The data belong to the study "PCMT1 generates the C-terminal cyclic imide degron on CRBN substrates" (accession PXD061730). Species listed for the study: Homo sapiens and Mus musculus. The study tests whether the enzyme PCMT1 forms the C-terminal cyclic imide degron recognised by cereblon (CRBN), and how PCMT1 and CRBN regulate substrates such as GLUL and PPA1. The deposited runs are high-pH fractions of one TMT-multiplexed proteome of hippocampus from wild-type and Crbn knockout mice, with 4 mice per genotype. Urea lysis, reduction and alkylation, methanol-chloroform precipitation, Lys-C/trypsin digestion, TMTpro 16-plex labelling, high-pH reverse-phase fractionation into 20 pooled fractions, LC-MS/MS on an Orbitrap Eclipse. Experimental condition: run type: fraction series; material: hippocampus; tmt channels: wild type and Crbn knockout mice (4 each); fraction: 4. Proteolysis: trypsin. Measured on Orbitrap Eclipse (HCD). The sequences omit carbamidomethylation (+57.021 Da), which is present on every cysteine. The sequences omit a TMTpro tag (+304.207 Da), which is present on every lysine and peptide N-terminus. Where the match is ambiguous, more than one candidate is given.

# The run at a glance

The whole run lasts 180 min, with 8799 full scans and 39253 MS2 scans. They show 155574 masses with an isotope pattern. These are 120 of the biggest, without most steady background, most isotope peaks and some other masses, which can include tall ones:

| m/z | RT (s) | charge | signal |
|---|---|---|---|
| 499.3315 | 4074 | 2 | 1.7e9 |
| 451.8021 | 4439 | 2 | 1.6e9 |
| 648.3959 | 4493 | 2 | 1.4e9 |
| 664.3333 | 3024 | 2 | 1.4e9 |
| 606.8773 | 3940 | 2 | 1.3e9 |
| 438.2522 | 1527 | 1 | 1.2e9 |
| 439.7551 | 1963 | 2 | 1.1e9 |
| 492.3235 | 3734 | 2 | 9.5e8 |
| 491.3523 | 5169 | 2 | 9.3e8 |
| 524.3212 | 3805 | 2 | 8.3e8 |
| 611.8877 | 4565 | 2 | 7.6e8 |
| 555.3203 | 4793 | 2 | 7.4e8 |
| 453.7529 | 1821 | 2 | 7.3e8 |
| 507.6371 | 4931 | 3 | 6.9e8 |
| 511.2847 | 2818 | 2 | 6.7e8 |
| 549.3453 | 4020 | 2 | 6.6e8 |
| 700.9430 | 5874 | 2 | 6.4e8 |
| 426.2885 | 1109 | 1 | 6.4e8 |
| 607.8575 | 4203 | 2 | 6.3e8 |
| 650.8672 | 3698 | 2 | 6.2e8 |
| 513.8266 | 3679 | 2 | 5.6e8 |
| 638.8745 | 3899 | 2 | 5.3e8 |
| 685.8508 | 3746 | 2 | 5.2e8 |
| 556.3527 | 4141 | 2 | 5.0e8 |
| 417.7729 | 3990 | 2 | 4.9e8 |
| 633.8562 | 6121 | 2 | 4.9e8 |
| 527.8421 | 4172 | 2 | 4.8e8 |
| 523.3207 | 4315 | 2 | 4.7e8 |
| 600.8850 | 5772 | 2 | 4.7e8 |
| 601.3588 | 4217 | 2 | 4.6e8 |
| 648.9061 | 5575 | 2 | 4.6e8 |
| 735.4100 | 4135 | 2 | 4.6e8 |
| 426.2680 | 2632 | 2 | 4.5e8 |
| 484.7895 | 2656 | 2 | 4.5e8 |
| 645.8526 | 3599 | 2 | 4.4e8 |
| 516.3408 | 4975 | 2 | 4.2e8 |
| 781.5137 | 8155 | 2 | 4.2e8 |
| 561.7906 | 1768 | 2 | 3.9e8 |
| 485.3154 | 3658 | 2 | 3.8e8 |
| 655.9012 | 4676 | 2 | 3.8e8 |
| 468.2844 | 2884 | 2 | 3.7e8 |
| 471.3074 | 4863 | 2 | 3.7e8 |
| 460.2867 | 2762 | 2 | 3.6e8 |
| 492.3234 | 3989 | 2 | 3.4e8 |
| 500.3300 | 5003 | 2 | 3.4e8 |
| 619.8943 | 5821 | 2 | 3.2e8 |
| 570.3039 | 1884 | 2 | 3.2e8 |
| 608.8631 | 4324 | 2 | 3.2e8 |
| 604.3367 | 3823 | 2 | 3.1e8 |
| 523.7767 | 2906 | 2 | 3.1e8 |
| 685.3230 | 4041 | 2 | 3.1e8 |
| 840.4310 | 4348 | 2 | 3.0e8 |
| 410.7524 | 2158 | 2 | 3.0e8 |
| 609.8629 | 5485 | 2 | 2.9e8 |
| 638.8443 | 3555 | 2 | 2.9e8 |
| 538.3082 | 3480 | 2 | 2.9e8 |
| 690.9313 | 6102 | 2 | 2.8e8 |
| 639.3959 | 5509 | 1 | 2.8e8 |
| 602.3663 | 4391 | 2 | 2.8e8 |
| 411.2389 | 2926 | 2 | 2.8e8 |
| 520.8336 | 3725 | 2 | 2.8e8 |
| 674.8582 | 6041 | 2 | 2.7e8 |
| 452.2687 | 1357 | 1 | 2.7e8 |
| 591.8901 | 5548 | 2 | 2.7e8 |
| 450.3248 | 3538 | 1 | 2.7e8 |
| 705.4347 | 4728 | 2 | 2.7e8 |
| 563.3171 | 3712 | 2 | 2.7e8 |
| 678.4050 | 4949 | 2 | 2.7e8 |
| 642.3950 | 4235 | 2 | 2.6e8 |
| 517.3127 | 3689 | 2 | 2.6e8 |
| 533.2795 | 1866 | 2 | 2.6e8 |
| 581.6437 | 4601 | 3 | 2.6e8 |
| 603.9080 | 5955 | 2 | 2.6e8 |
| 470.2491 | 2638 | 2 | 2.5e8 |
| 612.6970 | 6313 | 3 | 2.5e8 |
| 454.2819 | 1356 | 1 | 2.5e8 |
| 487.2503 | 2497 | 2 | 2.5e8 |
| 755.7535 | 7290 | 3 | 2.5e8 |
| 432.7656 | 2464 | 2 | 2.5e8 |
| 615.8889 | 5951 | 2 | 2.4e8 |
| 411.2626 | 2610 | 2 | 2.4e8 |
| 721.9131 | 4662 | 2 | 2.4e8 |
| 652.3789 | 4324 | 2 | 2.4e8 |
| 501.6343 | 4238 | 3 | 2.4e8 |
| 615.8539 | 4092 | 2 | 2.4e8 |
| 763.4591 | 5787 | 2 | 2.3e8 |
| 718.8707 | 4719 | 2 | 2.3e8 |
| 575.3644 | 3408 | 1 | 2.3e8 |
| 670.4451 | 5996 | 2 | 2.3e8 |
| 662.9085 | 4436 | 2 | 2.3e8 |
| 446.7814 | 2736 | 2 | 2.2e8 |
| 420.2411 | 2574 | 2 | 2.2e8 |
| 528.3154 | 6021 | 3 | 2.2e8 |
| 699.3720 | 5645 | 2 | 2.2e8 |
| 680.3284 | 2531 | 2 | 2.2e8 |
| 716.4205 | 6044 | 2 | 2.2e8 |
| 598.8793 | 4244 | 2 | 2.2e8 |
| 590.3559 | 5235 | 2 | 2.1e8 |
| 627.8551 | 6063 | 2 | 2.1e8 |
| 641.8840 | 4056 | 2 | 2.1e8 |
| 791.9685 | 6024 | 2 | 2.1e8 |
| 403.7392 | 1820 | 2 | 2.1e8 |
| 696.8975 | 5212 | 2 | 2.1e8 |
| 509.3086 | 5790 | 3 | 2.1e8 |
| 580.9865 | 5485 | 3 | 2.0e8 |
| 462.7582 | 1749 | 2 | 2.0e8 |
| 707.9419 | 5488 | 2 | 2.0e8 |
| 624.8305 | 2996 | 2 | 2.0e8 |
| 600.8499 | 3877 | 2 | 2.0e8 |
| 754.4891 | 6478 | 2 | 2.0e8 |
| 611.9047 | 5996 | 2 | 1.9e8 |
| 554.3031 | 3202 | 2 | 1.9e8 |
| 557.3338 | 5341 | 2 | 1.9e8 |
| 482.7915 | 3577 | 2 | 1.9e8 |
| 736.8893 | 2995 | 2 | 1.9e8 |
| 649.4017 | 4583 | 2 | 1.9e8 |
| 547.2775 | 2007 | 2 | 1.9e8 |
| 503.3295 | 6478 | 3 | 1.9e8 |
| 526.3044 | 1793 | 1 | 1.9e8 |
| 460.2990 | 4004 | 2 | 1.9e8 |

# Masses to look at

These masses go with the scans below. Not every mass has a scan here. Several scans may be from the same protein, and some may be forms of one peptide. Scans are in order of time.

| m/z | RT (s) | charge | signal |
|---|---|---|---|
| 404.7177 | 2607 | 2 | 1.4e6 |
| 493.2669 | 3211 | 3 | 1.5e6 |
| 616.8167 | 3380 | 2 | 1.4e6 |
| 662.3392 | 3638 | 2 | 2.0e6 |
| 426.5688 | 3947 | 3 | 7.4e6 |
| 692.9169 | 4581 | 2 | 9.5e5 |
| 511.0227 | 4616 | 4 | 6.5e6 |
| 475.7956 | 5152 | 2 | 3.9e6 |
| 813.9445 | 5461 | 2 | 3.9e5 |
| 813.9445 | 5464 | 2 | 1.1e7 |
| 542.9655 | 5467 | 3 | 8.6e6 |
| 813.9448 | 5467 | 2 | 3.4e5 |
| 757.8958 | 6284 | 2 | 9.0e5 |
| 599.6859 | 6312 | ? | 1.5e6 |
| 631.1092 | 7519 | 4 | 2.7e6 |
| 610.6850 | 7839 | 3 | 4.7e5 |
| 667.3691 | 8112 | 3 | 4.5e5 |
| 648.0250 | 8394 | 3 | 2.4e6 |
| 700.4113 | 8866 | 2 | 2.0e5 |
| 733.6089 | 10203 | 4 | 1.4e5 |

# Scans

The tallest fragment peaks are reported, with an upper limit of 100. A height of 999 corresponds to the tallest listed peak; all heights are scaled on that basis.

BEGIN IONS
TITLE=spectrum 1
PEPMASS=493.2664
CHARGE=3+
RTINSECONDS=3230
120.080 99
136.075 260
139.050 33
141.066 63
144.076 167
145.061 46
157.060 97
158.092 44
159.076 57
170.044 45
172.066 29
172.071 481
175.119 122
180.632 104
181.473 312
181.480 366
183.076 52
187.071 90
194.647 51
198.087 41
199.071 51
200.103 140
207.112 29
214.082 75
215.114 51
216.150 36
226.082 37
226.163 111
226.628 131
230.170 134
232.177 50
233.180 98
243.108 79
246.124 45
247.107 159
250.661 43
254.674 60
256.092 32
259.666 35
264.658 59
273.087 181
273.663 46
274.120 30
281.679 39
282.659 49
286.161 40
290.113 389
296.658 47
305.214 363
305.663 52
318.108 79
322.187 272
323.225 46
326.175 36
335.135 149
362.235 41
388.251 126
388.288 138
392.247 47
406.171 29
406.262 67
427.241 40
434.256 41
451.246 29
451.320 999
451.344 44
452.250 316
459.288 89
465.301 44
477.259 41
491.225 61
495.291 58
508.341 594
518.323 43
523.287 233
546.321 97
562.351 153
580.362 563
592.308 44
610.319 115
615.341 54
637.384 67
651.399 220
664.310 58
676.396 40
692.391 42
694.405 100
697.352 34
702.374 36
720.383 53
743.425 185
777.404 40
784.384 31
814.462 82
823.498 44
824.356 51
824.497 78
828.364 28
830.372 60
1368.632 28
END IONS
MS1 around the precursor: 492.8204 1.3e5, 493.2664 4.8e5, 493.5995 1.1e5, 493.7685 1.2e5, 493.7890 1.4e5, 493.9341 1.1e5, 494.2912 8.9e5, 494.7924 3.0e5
Peak labels:
* 451.320 = y1 +K
* 226.163 = y1++
* 508.341 = y2 +G
* 254.674 = y2++
* 637.384 = y3 +E
* 694.405 = y4 +G
* 452.250 = b1 +M[+15.9949]
* 523.287 = b2 +A
* 610.319 = b3 +S
* 697.352 = b4 +S
* 784.384 = b5 +S
* 676.396 = y4-H2O
* 459.288 = b2-CH4SO
* 546.321 = b3-CH4SO
* 592.308 = b3-H2O
* 720.383 = b5-CH4SO
* 777.404 = b6-CH4SO
* 495.291 = a2
* 305.214 = tag ion
Best match: M[+15.9949]ASSSGEGK
Posterior probability: 99%

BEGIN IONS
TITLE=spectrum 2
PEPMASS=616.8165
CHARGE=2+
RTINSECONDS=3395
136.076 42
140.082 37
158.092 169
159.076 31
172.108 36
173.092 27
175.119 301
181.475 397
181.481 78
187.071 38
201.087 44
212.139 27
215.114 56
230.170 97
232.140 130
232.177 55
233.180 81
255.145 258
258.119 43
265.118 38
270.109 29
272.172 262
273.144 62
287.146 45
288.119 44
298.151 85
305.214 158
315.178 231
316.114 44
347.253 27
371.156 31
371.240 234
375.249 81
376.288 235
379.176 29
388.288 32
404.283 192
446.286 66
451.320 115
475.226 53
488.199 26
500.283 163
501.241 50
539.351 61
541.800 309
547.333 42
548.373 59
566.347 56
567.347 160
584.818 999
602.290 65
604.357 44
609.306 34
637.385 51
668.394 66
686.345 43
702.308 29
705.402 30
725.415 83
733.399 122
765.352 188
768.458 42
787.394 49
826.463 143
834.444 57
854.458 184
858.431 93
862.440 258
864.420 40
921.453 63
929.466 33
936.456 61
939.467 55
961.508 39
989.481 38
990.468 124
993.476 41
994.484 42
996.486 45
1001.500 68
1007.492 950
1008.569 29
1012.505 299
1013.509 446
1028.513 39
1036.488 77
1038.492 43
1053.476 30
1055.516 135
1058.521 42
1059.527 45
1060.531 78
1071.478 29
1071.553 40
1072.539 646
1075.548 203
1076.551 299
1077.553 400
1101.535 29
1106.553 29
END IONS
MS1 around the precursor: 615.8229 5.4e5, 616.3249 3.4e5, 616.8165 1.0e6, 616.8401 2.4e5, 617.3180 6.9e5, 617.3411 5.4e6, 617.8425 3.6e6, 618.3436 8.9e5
Peak labels:
* 175.119 = y1 +R
* 232.140 = y2 +G
* 379.176 = y3 +M[+15.9949]
* 404.283 = b1 +V
* 567.347 = b2 +Y
* 668.394 = b3 +T
* 725.415 = b4 +G
* 854.458 = b5 +E
* 1001.500 = b6 +M[+15.9949]
* 1058.521 = b7 +G
* 158.092 = y1-NH3
* 215.114 = y2-NH3
* 315.178 = y3-CH4SO
* 501.241 = y5-CH4SO
* 602.290 = y6-CH4SO
* 765.352 = y7-CH4SO
* 376.288 = a1
* 539.351 = a2
* 826.463 = a5
* 584.818 = parent-CH4SO++
* 136.076 = imm Y
* 305.214 = tag ion
* 1059.527 = b7 13C
Best match: VYTGEM[+15.9949]GR
Posterior probability: 99%

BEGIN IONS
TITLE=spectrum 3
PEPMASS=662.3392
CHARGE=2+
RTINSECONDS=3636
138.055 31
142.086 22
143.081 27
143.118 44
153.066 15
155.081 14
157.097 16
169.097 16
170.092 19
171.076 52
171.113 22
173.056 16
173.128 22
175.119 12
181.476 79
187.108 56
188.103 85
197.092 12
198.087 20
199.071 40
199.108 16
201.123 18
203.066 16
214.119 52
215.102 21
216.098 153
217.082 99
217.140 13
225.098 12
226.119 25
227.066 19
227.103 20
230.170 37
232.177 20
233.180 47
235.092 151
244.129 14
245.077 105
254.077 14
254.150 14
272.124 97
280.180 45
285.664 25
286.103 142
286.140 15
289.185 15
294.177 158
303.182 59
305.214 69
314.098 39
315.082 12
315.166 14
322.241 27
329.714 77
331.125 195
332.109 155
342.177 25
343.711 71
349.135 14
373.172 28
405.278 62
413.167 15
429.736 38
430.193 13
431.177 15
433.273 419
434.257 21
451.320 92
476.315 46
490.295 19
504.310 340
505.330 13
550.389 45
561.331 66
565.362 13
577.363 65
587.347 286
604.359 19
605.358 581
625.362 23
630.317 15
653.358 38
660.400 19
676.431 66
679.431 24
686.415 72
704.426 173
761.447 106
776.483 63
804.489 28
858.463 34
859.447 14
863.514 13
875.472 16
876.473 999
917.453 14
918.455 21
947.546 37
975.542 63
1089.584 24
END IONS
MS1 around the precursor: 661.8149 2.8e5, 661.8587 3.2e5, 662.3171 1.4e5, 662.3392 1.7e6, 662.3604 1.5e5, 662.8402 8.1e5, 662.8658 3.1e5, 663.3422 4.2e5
Peak labels:
* 235.092 = y2 +TD
* 349.135 = y3 +N
* 433.273 = b1 +Q
* 504.310 = b2 +A
* 605.358 = b3 +T
* 704.426 = b4 +V
* 761.447 = b5 +G
* 876.473 = b6 +D
* 975.542 = b7 +V
* 1089.584 = b8 +N
* 217.082 = y2-H2O
* 331.125 = y3-H2O
* 332.109 = y3-NH3
* 430.193 = y4-H2O
* 431.177 = y4-NH3
* 587.347 = b3-H2O
* 686.415 = b4-H2O
* 858.463 = b6-H2O
* 859.447 = b6-NH3
* 405.278 = a1
* 476.315 = a2
* 577.363 = a3
* 676.431 = a4
* 947.546 = a7
* 157.097 = int(VG)
* 173.056 = int(GD)
* 173.128 = int(TV-CO)
* 187.108 = int(DV-CO)
* 188.103 = int(NT-CO)
* 198.087 = int(NT-H2O)
* 201.123 = int(TV)
* 214.119 = int(VN)
* 215.102 = int(DV)
* 216.098 = int(NT)
* 272.124 = int(VGD)
* 315.166 = int(VNT)
* 373.172 = int(TVGD)
* 305.214 = tag ion
Best match: QATVGDVNTD
Posterior probability: 99%

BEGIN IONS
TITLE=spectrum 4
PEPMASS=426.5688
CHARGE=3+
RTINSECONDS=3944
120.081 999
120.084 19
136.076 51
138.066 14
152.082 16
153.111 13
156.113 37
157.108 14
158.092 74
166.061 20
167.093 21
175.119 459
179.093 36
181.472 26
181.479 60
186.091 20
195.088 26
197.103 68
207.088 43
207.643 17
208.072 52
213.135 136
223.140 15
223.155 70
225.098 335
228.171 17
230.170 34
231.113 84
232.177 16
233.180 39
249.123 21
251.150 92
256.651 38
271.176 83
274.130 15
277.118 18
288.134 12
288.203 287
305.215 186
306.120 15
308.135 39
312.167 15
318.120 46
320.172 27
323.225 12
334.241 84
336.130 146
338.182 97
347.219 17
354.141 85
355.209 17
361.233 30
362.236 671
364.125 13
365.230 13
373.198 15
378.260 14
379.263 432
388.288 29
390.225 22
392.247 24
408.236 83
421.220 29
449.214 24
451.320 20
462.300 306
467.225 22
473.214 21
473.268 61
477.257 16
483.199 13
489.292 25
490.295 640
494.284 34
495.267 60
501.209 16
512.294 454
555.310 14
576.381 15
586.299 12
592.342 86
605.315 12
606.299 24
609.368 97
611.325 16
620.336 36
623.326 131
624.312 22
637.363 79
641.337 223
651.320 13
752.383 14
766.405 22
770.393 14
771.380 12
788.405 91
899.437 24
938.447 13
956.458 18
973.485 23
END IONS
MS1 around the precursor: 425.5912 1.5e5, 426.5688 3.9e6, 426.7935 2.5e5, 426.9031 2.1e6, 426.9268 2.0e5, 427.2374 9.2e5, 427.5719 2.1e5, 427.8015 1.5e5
Peak labels:
* 175.119 = y1 +R
* 288.203 = y2 +L
* 213.135 = y3++ +H
* 512.294 = y4 +S
* 256.651 = y4++
* 641.337 = y5 +E
* 788.405 = y6 +F
* 362.236 = b1 +G
* 490.295 = b2 +Q
* 637.363 = b3 +F
* 766.405 = b4 +E
* 157.108 = y1-H2O
* 158.092 = y1-NH3
* 271.176 = y2-NH3
* 408.236 = y3-NH3
* 494.284 = y4-H2O
* 495.267 = y4-NH3
* 623.326 = y5-H2O
* 624.312 = y5-NH3
* 312.167 = y5-H2O++
* 770.393 = y6-H2O
* 771.380 = y6-NH3
* 899.437 = y7-NH3
* 473.268 = b2-NH3
* 620.336 = b3-NH3
* 334.241 = a1
* 462.300 = a2
* 609.368 = a3
* 197.103 = int(SH-CO)
* 207.088 = int(SH-H2O)
* 223.155 = int(HL-CO)
* 225.098 = int(SH)
* 249.123 = int(FE-CO)
* 251.150 = int(HL)
* 277.118 = int(FE)
* 320.172 = int(SHL-H2O)
* 336.130 = int(ESH-H2O)
* 338.182 = int(SHL)
* 354.141 = int(ESH)
* 467.225 = int(ESHL)
* 501.209 = int(FESH)
* 120.081 = imm F
* 305.215 = tag ion
Best match: GQFESHLR
Posterior probability: 99%

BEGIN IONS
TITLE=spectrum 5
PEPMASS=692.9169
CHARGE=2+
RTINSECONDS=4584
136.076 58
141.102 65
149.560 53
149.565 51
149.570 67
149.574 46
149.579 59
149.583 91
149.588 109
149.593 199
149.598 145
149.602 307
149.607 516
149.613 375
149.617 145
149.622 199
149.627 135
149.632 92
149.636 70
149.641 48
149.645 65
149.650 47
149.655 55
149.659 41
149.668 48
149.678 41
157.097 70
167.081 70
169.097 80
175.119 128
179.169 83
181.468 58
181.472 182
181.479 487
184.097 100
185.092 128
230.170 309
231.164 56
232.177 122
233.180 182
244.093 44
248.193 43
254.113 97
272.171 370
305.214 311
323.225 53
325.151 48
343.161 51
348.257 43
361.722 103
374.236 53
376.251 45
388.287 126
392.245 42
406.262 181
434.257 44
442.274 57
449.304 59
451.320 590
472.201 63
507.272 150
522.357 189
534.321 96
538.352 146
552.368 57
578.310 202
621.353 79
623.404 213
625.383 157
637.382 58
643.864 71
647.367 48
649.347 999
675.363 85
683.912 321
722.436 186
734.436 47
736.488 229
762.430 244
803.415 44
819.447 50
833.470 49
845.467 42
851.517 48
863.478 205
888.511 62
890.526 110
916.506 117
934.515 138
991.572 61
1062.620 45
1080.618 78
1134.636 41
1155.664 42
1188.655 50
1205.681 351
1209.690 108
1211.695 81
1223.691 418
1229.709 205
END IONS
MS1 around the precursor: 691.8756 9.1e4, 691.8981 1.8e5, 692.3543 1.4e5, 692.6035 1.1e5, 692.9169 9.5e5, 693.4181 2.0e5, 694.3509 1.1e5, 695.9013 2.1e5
Peak labels:
* 451.320 = y1 +K
* 522.357 = y2 +A
* 623.404 = y3 +T
* 736.488 = y4 +L
* 851.517 = y5 +D
* 406.262 = b1 +T
* 534.321 = b2 +Q
* 649.347 = b3 +D
* 762.430 = b4 +L
* 863.478 = b5 +T
* 934.515 = b6 +A
* 845.467 = b5-H2O
* 916.506 = b6-H2O
* 621.353 = a3
* 734.436 = a4
* 683.912 = parent-H2O++
* 305.214 = tag ion
Best match: TQDLTAK
Posterior probability: 98%

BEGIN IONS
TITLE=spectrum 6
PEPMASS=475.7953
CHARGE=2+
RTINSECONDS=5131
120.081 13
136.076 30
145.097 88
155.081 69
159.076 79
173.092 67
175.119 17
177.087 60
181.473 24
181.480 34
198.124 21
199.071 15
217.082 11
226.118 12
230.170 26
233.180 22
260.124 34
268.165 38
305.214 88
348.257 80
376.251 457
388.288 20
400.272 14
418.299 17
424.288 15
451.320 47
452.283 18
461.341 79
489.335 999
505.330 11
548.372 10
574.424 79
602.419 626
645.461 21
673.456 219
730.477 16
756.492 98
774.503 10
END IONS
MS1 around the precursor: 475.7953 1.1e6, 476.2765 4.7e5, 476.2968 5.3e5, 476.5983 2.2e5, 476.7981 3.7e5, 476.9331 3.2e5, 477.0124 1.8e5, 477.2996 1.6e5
Peak labels:
* 177.087 = y2 +AS
* 376.251 = b1 +A
* 489.335 = b2 +L
* 602.419 = b3 +L
* 673.456 = b4 +A
* 774.503 = b5 +T
* 159.076 = y2-H2O
* 260.124 = y3-H2O
* 756.492 = b5-H2O
* 348.257 = a1
* 461.341 = a2
* 574.424 = a3
* 645.461 = a4
* 145.097 = int(AT-CO)
* 155.081 = int(AT-H2O)
* 173.092 = int(AT)
* 305.214 = tag ion
Best match: ALLATAS
Posterior probability: 95%

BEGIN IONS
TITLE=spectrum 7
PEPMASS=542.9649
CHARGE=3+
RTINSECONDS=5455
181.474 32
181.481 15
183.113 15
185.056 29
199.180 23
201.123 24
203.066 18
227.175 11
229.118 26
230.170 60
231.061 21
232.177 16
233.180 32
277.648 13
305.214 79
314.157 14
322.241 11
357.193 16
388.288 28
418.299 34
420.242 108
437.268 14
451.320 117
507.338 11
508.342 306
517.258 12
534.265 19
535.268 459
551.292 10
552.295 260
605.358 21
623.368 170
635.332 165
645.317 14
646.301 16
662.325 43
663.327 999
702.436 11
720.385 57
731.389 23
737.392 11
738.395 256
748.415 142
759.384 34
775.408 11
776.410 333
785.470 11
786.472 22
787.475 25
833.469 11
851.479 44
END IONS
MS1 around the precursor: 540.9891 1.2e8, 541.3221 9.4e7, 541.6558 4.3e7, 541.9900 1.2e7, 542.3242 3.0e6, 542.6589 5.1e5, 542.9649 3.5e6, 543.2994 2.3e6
Peak labels:
* 451.320 = y1 +K
* 508.342 = y2 +G
* 623.368 = y3 +D
* 738.395 = y4 +D
* 851.479 = y5 +L
* 420.242 = b1 +D
* 535.268 = b2 +D
* 663.327 = b3 +Q
* 776.410 = b4 +L
* 605.358 = y3-H2O
* 720.385 = y4-H2O
* 833.469 = y5-H2O
* 517.258 = b2-H2O
* 645.317 = b3-H2O
* 646.301 = b3-NH3
* 759.384 = b4-NH3
* 635.332 = a3
* 748.415 = a4
* 199.180 = int(LL-CO)
* 201.123 = int(LD-CO)
* 203.066 = int(DD-CO)
* 227.175 = int(LL)
* 229.118 = int(LD)
* 231.061 = int(DD)
* 305.214 = tag ion
Best match: DDQLLDDGK
Posterior probability: 99%

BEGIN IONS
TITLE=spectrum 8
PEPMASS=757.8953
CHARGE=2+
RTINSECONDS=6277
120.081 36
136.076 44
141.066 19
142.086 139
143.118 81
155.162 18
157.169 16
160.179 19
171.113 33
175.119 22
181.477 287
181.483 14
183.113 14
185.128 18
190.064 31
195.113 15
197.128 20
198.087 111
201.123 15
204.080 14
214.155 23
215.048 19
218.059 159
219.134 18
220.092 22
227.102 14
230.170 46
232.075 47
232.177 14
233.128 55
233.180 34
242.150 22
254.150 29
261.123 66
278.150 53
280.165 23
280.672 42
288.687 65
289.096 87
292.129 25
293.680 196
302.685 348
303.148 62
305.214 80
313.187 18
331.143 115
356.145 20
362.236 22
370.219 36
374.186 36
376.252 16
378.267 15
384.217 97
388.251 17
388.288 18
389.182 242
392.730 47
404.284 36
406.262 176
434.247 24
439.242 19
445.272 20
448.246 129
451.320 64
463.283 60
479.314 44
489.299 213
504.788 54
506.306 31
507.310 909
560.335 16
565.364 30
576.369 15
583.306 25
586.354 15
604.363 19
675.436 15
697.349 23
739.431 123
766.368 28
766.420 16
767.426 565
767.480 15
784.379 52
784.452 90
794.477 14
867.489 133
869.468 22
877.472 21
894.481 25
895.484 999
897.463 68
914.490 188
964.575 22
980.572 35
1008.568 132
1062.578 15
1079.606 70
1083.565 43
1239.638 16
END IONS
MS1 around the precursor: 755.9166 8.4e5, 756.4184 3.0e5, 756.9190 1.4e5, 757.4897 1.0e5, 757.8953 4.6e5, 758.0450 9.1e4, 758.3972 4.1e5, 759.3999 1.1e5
Peak labels:
* 219.134 = y2 +IS
* 406.262 = b1 +T
* 507.310 = b2 +T
* 604.363 = b3 +P
* 767.426 = b4 +Y
* 895.484 = b5 +Q
* 1008.568 = b6 +I
* 1079.606 = b7 +A
* 1239.638 = b8 +C
* 201.123 = y2-H2O
* 489.299 = b2-H2O
* 586.354 = b3-H2O
* 877.472 = b5-H2O
* 1062.578 = b7-NH3
* 378.267 = a1
* 479.314 = a2
* 576.369 = a3
* 739.431 = a4
* 867.489 = a5
* 980.572 = a6
* 143.118 = int(GI-CO)
* 171.113 = int(GI)
* 185.128 = int(IA)
* 190.064 = int(CG-CO)
* 204.080 = int(AC-CO)
* 214.155 = int(QI-CO)
* 218.059 = int(CG)
* 232.075 = int(AC)
* 233.128 = int(PY-CO)
* 242.150 = int(QI)
* 261.123 = int(PY)
* 289.096 = int(ACG)
* 292.129 = int(YQ)
* 313.187 = int(QIA)
* 331.143 = int(CGI)
* 389.182 = int(PYQ)
* 136.076 = imm Y
* 305.214 = tag ion
Best match: TTPYQIACGIS
Posterior probability: 99%

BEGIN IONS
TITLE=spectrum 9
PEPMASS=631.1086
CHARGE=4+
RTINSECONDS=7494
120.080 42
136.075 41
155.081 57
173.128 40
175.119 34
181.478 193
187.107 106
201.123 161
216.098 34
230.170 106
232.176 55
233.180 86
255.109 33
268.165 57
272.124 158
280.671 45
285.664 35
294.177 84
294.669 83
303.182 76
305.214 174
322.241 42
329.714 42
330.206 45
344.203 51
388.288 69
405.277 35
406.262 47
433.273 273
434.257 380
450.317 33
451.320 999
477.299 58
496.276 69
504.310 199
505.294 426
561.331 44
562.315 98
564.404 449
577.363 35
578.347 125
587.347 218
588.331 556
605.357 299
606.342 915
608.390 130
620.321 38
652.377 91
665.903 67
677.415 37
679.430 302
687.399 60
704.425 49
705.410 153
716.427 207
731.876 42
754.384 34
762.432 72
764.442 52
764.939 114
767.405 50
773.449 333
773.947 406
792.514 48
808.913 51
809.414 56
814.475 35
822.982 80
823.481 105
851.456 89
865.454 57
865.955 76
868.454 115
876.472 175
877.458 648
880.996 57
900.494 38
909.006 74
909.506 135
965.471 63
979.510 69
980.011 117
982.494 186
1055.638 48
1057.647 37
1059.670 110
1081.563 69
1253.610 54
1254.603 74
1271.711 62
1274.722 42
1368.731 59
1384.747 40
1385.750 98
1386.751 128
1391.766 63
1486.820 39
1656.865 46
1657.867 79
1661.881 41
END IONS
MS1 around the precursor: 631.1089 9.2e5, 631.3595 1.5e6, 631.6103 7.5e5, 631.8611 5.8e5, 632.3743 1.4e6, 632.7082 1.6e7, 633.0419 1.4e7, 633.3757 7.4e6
Peak labels:
* 451.320 = y1 +K
* 564.404 = y2 +L
* 679.430 = y3 +D
* 792.514 = y4 +L
* 1059.670 = y7 +PGL
* 608.390 = y8++ +R
* 665.903 = y9++ +D
* 716.427 = y10++ +T
* 773.449 = y11++ +N
* 822.982 = y12++ +V
* 909.006 = y14++ +GD
* 434.257 = b1 +Q[+0.9840]
* 505.294 = b2 +A
* 606.342 = b3 +T
* 705.410 = b4 +V
* 762.432 = b5 +G
* 877.458 = b6 +D
* 731.876 = b11++
* 808.913 = b13++ +PG
* 865.454 = b14++ +L
* 979.510 = b16++ +LD
* 764.442 = y11-H2O++
* 764.939 = y11-NH3++
* 814.475 = y12-NH3++
* 900.494 = y14-NH3++
* 588.331 = b3-H2O
* 687.399 = b4-H2O
* 406.262 = a1
* 477.299 = a2
* 578.347 = a3
* 677.415 = a4
* 155.081 = int(PG)
* 173.128 = int(TV-CO)
* 201.123 = int(TV)
* 216.098 = int(NT)
* 268.165 = int(PGL)
* 272.124 = int(VGD)
* 496.276 = int(PGLLD)
* 305.214 = tag ion
* 773.947 = y11++ 13C
* 809.414 = b13++ 13C
* 823.481 = y12++ 13C
* 865.955 = b14++ 13C
* 909.506 = y14++ 13C
* 980.011 = b16++ 13C
Best match: Q[+0.9840]ATVGDVNTDRPGLLDLK
Posterior probability: 85%

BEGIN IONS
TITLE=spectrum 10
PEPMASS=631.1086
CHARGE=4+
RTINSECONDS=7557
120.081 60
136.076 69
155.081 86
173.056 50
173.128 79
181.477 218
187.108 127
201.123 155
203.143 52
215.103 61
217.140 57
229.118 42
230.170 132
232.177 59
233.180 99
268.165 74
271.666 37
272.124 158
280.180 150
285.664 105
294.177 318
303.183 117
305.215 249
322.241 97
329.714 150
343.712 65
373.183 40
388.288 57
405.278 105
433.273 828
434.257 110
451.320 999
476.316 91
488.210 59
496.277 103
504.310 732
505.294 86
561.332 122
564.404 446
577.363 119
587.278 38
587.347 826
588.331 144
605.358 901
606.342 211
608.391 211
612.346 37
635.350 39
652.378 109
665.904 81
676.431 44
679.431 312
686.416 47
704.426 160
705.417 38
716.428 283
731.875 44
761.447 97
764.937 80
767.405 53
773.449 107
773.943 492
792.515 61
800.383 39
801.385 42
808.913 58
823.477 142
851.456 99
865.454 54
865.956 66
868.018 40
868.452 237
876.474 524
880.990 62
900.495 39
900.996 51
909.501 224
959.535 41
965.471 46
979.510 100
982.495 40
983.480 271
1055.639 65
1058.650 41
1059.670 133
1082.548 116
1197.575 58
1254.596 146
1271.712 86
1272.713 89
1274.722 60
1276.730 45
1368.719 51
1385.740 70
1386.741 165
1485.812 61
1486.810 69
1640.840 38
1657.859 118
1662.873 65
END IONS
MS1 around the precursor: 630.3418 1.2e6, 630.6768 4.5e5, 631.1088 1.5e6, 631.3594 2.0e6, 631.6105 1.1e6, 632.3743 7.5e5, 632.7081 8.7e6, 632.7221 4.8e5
Same precursor as scan 9. A modification may sit on another residue here, which would move the fragments between the two sites. The peaks in common include scan 9's y1, y2, y3, y4, y7, y8++, y9++ and y10++.
Peak labels:
* 451.320 = y1 +K
* 564.404 = y2 +L
* 679.431 = y3 +D
* 792.515 = y4 +L
* 1059.670 = y7 +PGL
* 608.391 = y8++ +R
* 665.904 = y9++ +D
* 716.428 = y10++ +T
* 773.943 = y11++ +N[+0.9840]
* 823.477 = y12++ +V
* 880.990 = y13++ +D
* 909.501 = y14++ +G
* 433.273 = b1 +Q
* 504.310 = b2 +A
* 605.358 = b3 +T
* 704.426 = b4 +V
* 761.447 = b5 +G
* 876.474 = b6 +D
* 731.875 = b11++
* 808.913 = b13++ +PG
* 865.454 = b14++ +L
* 979.510 = b16++ +LD
* 764.937 = y11-H2O++
* 900.495 = y14-H2O++
* 900.996 = y14-NH3++
* 587.347 = b3-H2O
* 588.331 = b3-NH3
* 686.416 = b4-H2O
* 405.278 = a1
* 476.316 = a2
* 577.363 = a3
* 676.431 = a4
* 155.081 = int(PG)
* 173.056 = int(GD)
* 173.128 = int(TV-CO)
* 187.108 = int(DV-CO)
* 201.123 = int(TV)
* 215.103 = int(DV)
* 229.118 = int(LD)
* 268.165 = int(PGL)
* 272.124 = int(VGD)
* 373.183 = int(TDR)
* 488.210 = int(N[+0.9840]TDR)
* 496.277 = int(PGLLD)
* 305.215 = tag ion
* 865.956 = b14++ 13C
Best match: QATVGDVN[+0.9840]TDRPGLLDLK
Posterior probability: 98%

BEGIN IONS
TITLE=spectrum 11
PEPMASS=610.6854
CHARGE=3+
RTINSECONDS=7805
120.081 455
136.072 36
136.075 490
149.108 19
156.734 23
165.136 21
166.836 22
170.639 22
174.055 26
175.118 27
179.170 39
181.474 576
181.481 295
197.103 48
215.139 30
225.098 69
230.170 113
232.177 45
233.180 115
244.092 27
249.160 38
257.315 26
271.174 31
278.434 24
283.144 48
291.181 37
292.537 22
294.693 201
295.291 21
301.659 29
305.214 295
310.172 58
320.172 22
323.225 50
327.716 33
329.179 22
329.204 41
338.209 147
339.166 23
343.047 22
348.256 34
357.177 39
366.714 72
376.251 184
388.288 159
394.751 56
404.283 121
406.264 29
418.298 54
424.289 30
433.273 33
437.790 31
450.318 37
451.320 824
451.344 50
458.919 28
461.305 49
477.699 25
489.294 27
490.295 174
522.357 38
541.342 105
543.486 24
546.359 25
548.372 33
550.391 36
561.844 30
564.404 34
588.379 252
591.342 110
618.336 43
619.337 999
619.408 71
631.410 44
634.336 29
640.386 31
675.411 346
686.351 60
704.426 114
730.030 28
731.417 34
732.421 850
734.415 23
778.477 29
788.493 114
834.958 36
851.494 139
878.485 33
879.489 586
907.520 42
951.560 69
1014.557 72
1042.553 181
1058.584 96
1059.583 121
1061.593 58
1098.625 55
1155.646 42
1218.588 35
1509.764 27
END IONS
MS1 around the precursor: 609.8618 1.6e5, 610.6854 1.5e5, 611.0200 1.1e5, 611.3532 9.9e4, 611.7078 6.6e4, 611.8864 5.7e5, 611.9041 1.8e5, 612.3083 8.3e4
Peak labels:
* 451.320 = y1 +K
* 588.379 = y2 +H
* 294.693 = y2++
* 675.411 = y3 +S
* 338.209 = y3++
* 788.493 = y4 +L
* 394.751 = y4++
* 951.560 = y5 +Y
* 1098.625 = y6 +F
* 376.251 = b1 +A
* 490.295 = b2 +N
* 619.337 = b3 +E
* 732.421 = b4 +L
* 879.489 = b5 +F
* 1042.553 = b6 +Y
* 1155.646 = b7 +L
* 329.204 = y3-H2O++
* 348.256 = a1
* 591.342 = a3
* 704.426 = a4
* 851.494 = a5
* 1014.557 = a6
* 197.103 = int(SH-CO)
* 225.098 = int(SH)
* 244.092 = int(NE)
* 339.166 = int(NEL-H2O)
* 357.177 = int(NEL)
* 120.081 = imm F
* 136.075 = imm Y
* 305.214 = tag ion
Best match: ANELFYLSHK
Posterior probability: 99%

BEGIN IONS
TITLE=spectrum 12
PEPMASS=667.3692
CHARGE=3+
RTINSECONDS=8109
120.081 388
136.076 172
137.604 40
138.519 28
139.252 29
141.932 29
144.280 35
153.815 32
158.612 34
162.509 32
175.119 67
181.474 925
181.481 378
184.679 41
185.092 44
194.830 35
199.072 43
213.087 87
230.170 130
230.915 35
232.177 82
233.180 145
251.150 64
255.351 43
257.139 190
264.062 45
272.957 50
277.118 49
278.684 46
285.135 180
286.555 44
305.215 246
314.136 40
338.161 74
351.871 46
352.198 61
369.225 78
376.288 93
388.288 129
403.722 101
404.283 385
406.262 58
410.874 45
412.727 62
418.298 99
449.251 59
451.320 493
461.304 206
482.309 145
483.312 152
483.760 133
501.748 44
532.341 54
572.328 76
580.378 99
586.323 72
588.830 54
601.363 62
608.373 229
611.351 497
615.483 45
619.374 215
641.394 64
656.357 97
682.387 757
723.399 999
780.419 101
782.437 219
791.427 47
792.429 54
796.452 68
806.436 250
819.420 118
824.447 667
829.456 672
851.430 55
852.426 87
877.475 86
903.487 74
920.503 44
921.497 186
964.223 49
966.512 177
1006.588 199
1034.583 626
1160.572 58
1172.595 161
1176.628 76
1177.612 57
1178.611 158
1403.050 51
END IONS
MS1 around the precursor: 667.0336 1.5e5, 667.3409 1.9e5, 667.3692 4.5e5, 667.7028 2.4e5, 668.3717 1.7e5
Peak labels:
* 451.320 = y1 +K
* 611.351 = y2 +C
* 682.387 = y3 +A
* 829.456 = y4 +F
* 966.512 = y5 +H
* 483.760 = y5++
* 588.830 = y7++ +PL
* 404.283 = b1 +V
* 461.304 = b2 +G
* 608.373 = b3 +F
* 723.399 = b4 +D
* 824.447 = b5 +T
* 921.497 = b6 +P
* 1034.583 = b7 +L
* 586.323 = b8++ +H
* 806.436 = b5-H2O
* 903.487 = b6-H2O
* 376.288 = a1
* 580.378 = a3
* 796.452 = a5
* 1006.588 = a7
* 251.150 = int(LH)
* 257.139 = int(HF-CO)
* 285.135 = int(HF)
* 314.136 = int(DTP)
* 449.251 = int(TPLH)
* 120.081 = imm F
* 305.215 = tag ion
Best match: VGFDTPLHFACK
Posterior probability: 99%

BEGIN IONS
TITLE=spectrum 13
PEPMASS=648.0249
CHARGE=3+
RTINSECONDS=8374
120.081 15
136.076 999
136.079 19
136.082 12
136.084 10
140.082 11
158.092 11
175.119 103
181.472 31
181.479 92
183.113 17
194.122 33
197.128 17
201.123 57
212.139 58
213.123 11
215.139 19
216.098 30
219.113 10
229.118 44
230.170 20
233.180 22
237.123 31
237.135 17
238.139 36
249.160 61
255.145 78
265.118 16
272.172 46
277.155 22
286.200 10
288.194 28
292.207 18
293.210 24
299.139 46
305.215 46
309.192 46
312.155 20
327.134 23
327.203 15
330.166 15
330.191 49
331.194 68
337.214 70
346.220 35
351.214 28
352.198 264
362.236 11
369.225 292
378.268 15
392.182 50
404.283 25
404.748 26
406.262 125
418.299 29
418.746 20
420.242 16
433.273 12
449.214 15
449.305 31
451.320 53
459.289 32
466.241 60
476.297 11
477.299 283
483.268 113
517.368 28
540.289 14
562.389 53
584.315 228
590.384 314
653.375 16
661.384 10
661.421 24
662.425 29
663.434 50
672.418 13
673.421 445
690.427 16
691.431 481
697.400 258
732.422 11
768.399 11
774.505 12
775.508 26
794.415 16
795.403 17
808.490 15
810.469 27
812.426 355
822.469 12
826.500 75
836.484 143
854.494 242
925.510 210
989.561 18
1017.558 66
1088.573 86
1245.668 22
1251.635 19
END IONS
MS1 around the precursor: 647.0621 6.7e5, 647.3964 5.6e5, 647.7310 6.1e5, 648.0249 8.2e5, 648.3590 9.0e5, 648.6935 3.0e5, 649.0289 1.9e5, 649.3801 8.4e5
Peak labels:
* 175.119 = y1 +R
* 272.172 = y2 +P
* 369.225 = y3 +P
* 483.268 = y4 +N
* 584.315 = y5 +T
* 697.400 = y6 +I
* 812.426 = y7 +D
* 925.510 = y8 +L
* 1088.573 = y9 +Y
* 1251.635 = y10 +Y
* 406.262 = b1 +T
* 477.299 = b2 +A
* 590.384 = b3 +L
* 691.431 = b4 +T
* 854.494 = b5 +Y
* 1017.558 = b6 +Y
* 1245.668 = b8 +LD
* 158.092 = y1-NH3
* 255.145 = y2-NH3
* 351.214 = y3-H2O
* 352.198 = y3-NH3
* 466.241 = y4-NH3
* 794.415 = y7-H2O
* 795.403 = y7-NH3
* 459.289 = b2-H2O
* 673.421 = b4-H2O
* 836.484 = b5-H2O
* 378.268 = a1
* 449.305 = a2
* 562.389 = a3
* 663.434 = a4
* 826.500 = a5
* 989.561 = a6
* 197.128 = int(LT-H2O)
* 201.123 = int(LD-CO)
* 215.139 = int(LT)
* 216.098 = int(TN)
* 229.118 = int(LD)
* 237.123 = int(TY-CO)
* 249.160 = int(YL-CO)
* 265.118 = int(TY)
* 277.155 = int(YL)
* 299.139 = int(YY-CO)
* 312.155 = int(DIT-H2O)
* 327.134 = int(YY)
* 330.166 = int(DIT)
* 392.182 = int(YLD)
* 136.076 = imm Y
* 305.215 = tag ion
Best match: TALTYYLDITNPPR
Posterior probability: 99%

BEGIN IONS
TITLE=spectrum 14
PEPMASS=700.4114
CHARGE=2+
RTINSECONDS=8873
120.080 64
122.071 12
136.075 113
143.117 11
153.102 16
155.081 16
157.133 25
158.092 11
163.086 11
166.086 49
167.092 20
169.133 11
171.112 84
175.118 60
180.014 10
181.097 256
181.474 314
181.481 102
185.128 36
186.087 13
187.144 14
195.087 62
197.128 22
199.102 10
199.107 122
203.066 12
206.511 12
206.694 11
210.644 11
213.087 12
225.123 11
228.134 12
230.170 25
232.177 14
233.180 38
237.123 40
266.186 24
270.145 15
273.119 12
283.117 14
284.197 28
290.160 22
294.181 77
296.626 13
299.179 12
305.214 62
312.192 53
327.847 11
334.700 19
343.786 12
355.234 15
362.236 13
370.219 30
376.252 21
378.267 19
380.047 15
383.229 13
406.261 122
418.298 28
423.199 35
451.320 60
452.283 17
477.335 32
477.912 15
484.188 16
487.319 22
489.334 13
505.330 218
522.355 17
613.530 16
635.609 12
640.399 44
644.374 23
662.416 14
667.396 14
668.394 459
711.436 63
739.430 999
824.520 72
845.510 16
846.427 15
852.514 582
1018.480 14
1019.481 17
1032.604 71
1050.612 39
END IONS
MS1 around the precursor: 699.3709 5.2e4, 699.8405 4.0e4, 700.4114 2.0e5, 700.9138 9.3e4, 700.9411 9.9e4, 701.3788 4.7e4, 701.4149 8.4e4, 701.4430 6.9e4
Peak labels:
* 166.086 = y1 +F
* 237.123 = y2 +A
* 406.261 = b1 +T
* 505.330 = b2 +V
* 668.394 = b3 +Y
* 739.430 = b4 +A
* 852.514 = b5 +L
* 1050.612 = b7 +PT
* 487.319 = b2-H2O
* 1032.604 = b7-H2O
* 378.267 = a1
* 477.335 = a2
* 640.399 = a3
* 711.436 = a4
* 824.520 = a5
* 157.133 = int(AL-CO)
* 171.112 = int(PT-CO)
* 181.097 = int(PT-H2O)
* 185.128 = int(AL)
* 199.107 = int(PT)
* 294.181 = int(LPT-H2O)
* 312.192 = int(LPT)
* 383.229 = int(ALPT)
* 120.080 = imm F
* 136.075 = imm Y
* 305.214 = tag ion
Best match: TVYALPTIAF
Posterior probability: 99%

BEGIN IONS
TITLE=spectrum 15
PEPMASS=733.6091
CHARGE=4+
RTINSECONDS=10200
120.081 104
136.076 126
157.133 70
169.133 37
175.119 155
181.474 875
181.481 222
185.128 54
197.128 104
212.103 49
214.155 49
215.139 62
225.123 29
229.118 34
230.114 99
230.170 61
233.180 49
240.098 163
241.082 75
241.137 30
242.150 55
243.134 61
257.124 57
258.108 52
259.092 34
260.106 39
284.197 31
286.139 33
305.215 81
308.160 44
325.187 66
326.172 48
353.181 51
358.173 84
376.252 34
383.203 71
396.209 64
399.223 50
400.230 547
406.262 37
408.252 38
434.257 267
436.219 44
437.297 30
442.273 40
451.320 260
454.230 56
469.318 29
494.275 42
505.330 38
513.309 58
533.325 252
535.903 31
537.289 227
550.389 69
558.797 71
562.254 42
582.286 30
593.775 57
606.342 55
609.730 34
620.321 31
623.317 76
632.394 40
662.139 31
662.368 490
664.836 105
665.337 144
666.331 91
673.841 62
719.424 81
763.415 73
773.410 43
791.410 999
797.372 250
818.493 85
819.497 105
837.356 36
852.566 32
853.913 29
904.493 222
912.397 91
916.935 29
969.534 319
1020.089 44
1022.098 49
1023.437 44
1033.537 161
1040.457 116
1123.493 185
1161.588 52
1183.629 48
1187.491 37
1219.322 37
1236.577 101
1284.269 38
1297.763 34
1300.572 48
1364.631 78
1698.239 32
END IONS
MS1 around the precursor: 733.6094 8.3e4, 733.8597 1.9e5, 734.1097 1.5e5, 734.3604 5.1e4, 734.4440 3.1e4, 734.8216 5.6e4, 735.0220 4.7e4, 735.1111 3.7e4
Peak labels:
* 175.119 = y1 +R
* 400.230 = y3 +PQ
* 537.289 = y4 +H
* 666.331 = y5 +E
* 797.372 = y6 +M
* 912.397 = y7 +D
* 1040.457 = y8 +Q
* 1187.491 = y9 +M[+15.9949]
* 1300.572 = y10 +L
* 434.257 = b1 +E
* 533.325 = b2 +V
* 662.368 = b3 +E
* 791.410 = b4 +E
* 904.493 = b5 +L
* 1033.537 = b6 +E
* 1161.588 = b7 +Q
* 383.203 = y3-NH3
* 1023.437 = y8-NH3
* 1123.493 = y9-CH4SO
* 1236.577 = y10-CH4SO
* 1364.631 = y11-CH4SO
* 406.262 = a1
* 505.330 = a2
* 763.415 = a4
* 197.128 = int(LT-H2O)
* 212.103 = int(TQ-H2O)
* 214.155 = int(QL-CO)
* 215.139 = int(LT)
* 225.123 = int(EL-H2O)
* 229.118 = int(VE)
* 230.114 = int(TQ)
* 240.098 = int(EQ-H2O)
* 241.082 = int(EE-H2O)
* 242.150 = int(QL)
* 243.134 = int(EL)
* 257.124 = int(QQ)
* 258.108 = int(EQ)
* 259.092 = int(EE)
* 358.173 = int(TQQ)
* 305.215 = tag ion
Best match: EVEELEQLTQQLM[+15.9949]QDMEHPQR
Posterior probability: 99%

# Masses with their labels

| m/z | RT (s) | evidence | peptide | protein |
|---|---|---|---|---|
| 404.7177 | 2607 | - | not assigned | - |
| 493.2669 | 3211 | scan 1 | M[+15.9949]ASSSGEGK | Por |
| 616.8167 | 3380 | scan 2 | VYTGEM[+15.9949]GR | Por |
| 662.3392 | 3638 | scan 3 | QATVGDVNTD | Dbi |
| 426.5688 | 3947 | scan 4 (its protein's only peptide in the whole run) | GQFESHLR | Asah1 (rests on one peptide) |
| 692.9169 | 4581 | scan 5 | TQDLTAK | Ankle2 |
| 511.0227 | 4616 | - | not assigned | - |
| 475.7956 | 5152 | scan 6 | ALLATAS | Cap1 (or a close relative) |
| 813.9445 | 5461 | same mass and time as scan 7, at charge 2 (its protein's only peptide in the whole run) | DDQLLDDGK | Elob (rests on one peptide) |
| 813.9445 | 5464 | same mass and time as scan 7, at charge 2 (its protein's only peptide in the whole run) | DDQLLDDGK | Elob (rests on one peptide) |
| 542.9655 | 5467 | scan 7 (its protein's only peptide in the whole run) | DDQLLDDGK | Elob (rests on one peptide) |
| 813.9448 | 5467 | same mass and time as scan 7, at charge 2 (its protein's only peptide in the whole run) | DDQLLDDGK | Elob (rests on one peptide) |
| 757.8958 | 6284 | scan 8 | TTPYQIACGIS | Tars1 |
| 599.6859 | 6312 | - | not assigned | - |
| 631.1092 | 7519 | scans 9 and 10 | QATVGDVN[+0.9840]TDRPGLLDLK | Dbi |
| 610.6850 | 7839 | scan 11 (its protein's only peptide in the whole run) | ANELFYLSHK | Cdc16 (rests on one peptide) |
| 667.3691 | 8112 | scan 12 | VGFDTPLHFACK | Ankle2 |
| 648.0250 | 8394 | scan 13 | TALTYYLDITNPPR | Por |
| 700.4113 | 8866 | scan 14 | TVYALPTIAF | Slc38a1 |
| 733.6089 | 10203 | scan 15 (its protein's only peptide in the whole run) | EVEELEQLTQQLM[+15.9949]QDMEHPQR | Zyx (rests on one peptide) |

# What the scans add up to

- Scans 1, 2 and 13: 3 peptides of NADPH--cytochrome P450 reductase (Por, P37040). These scans cover residues 258-265, 369-382 and 405-413 of its 678 residues.
- Scans 3, 9 and 10: 2 peptides of Acyl-CoA-binding protein (Dbi, P31786). These scans cover residues 34-51 of its 87 residues.
- Scans 5 and 12: 2 peptides of Ankyrin repeat and LEM domain-containing protein 2 (Ankle2, Q6P1H6). These scans cover residues 314-320 and 418-429 of its 964 residues.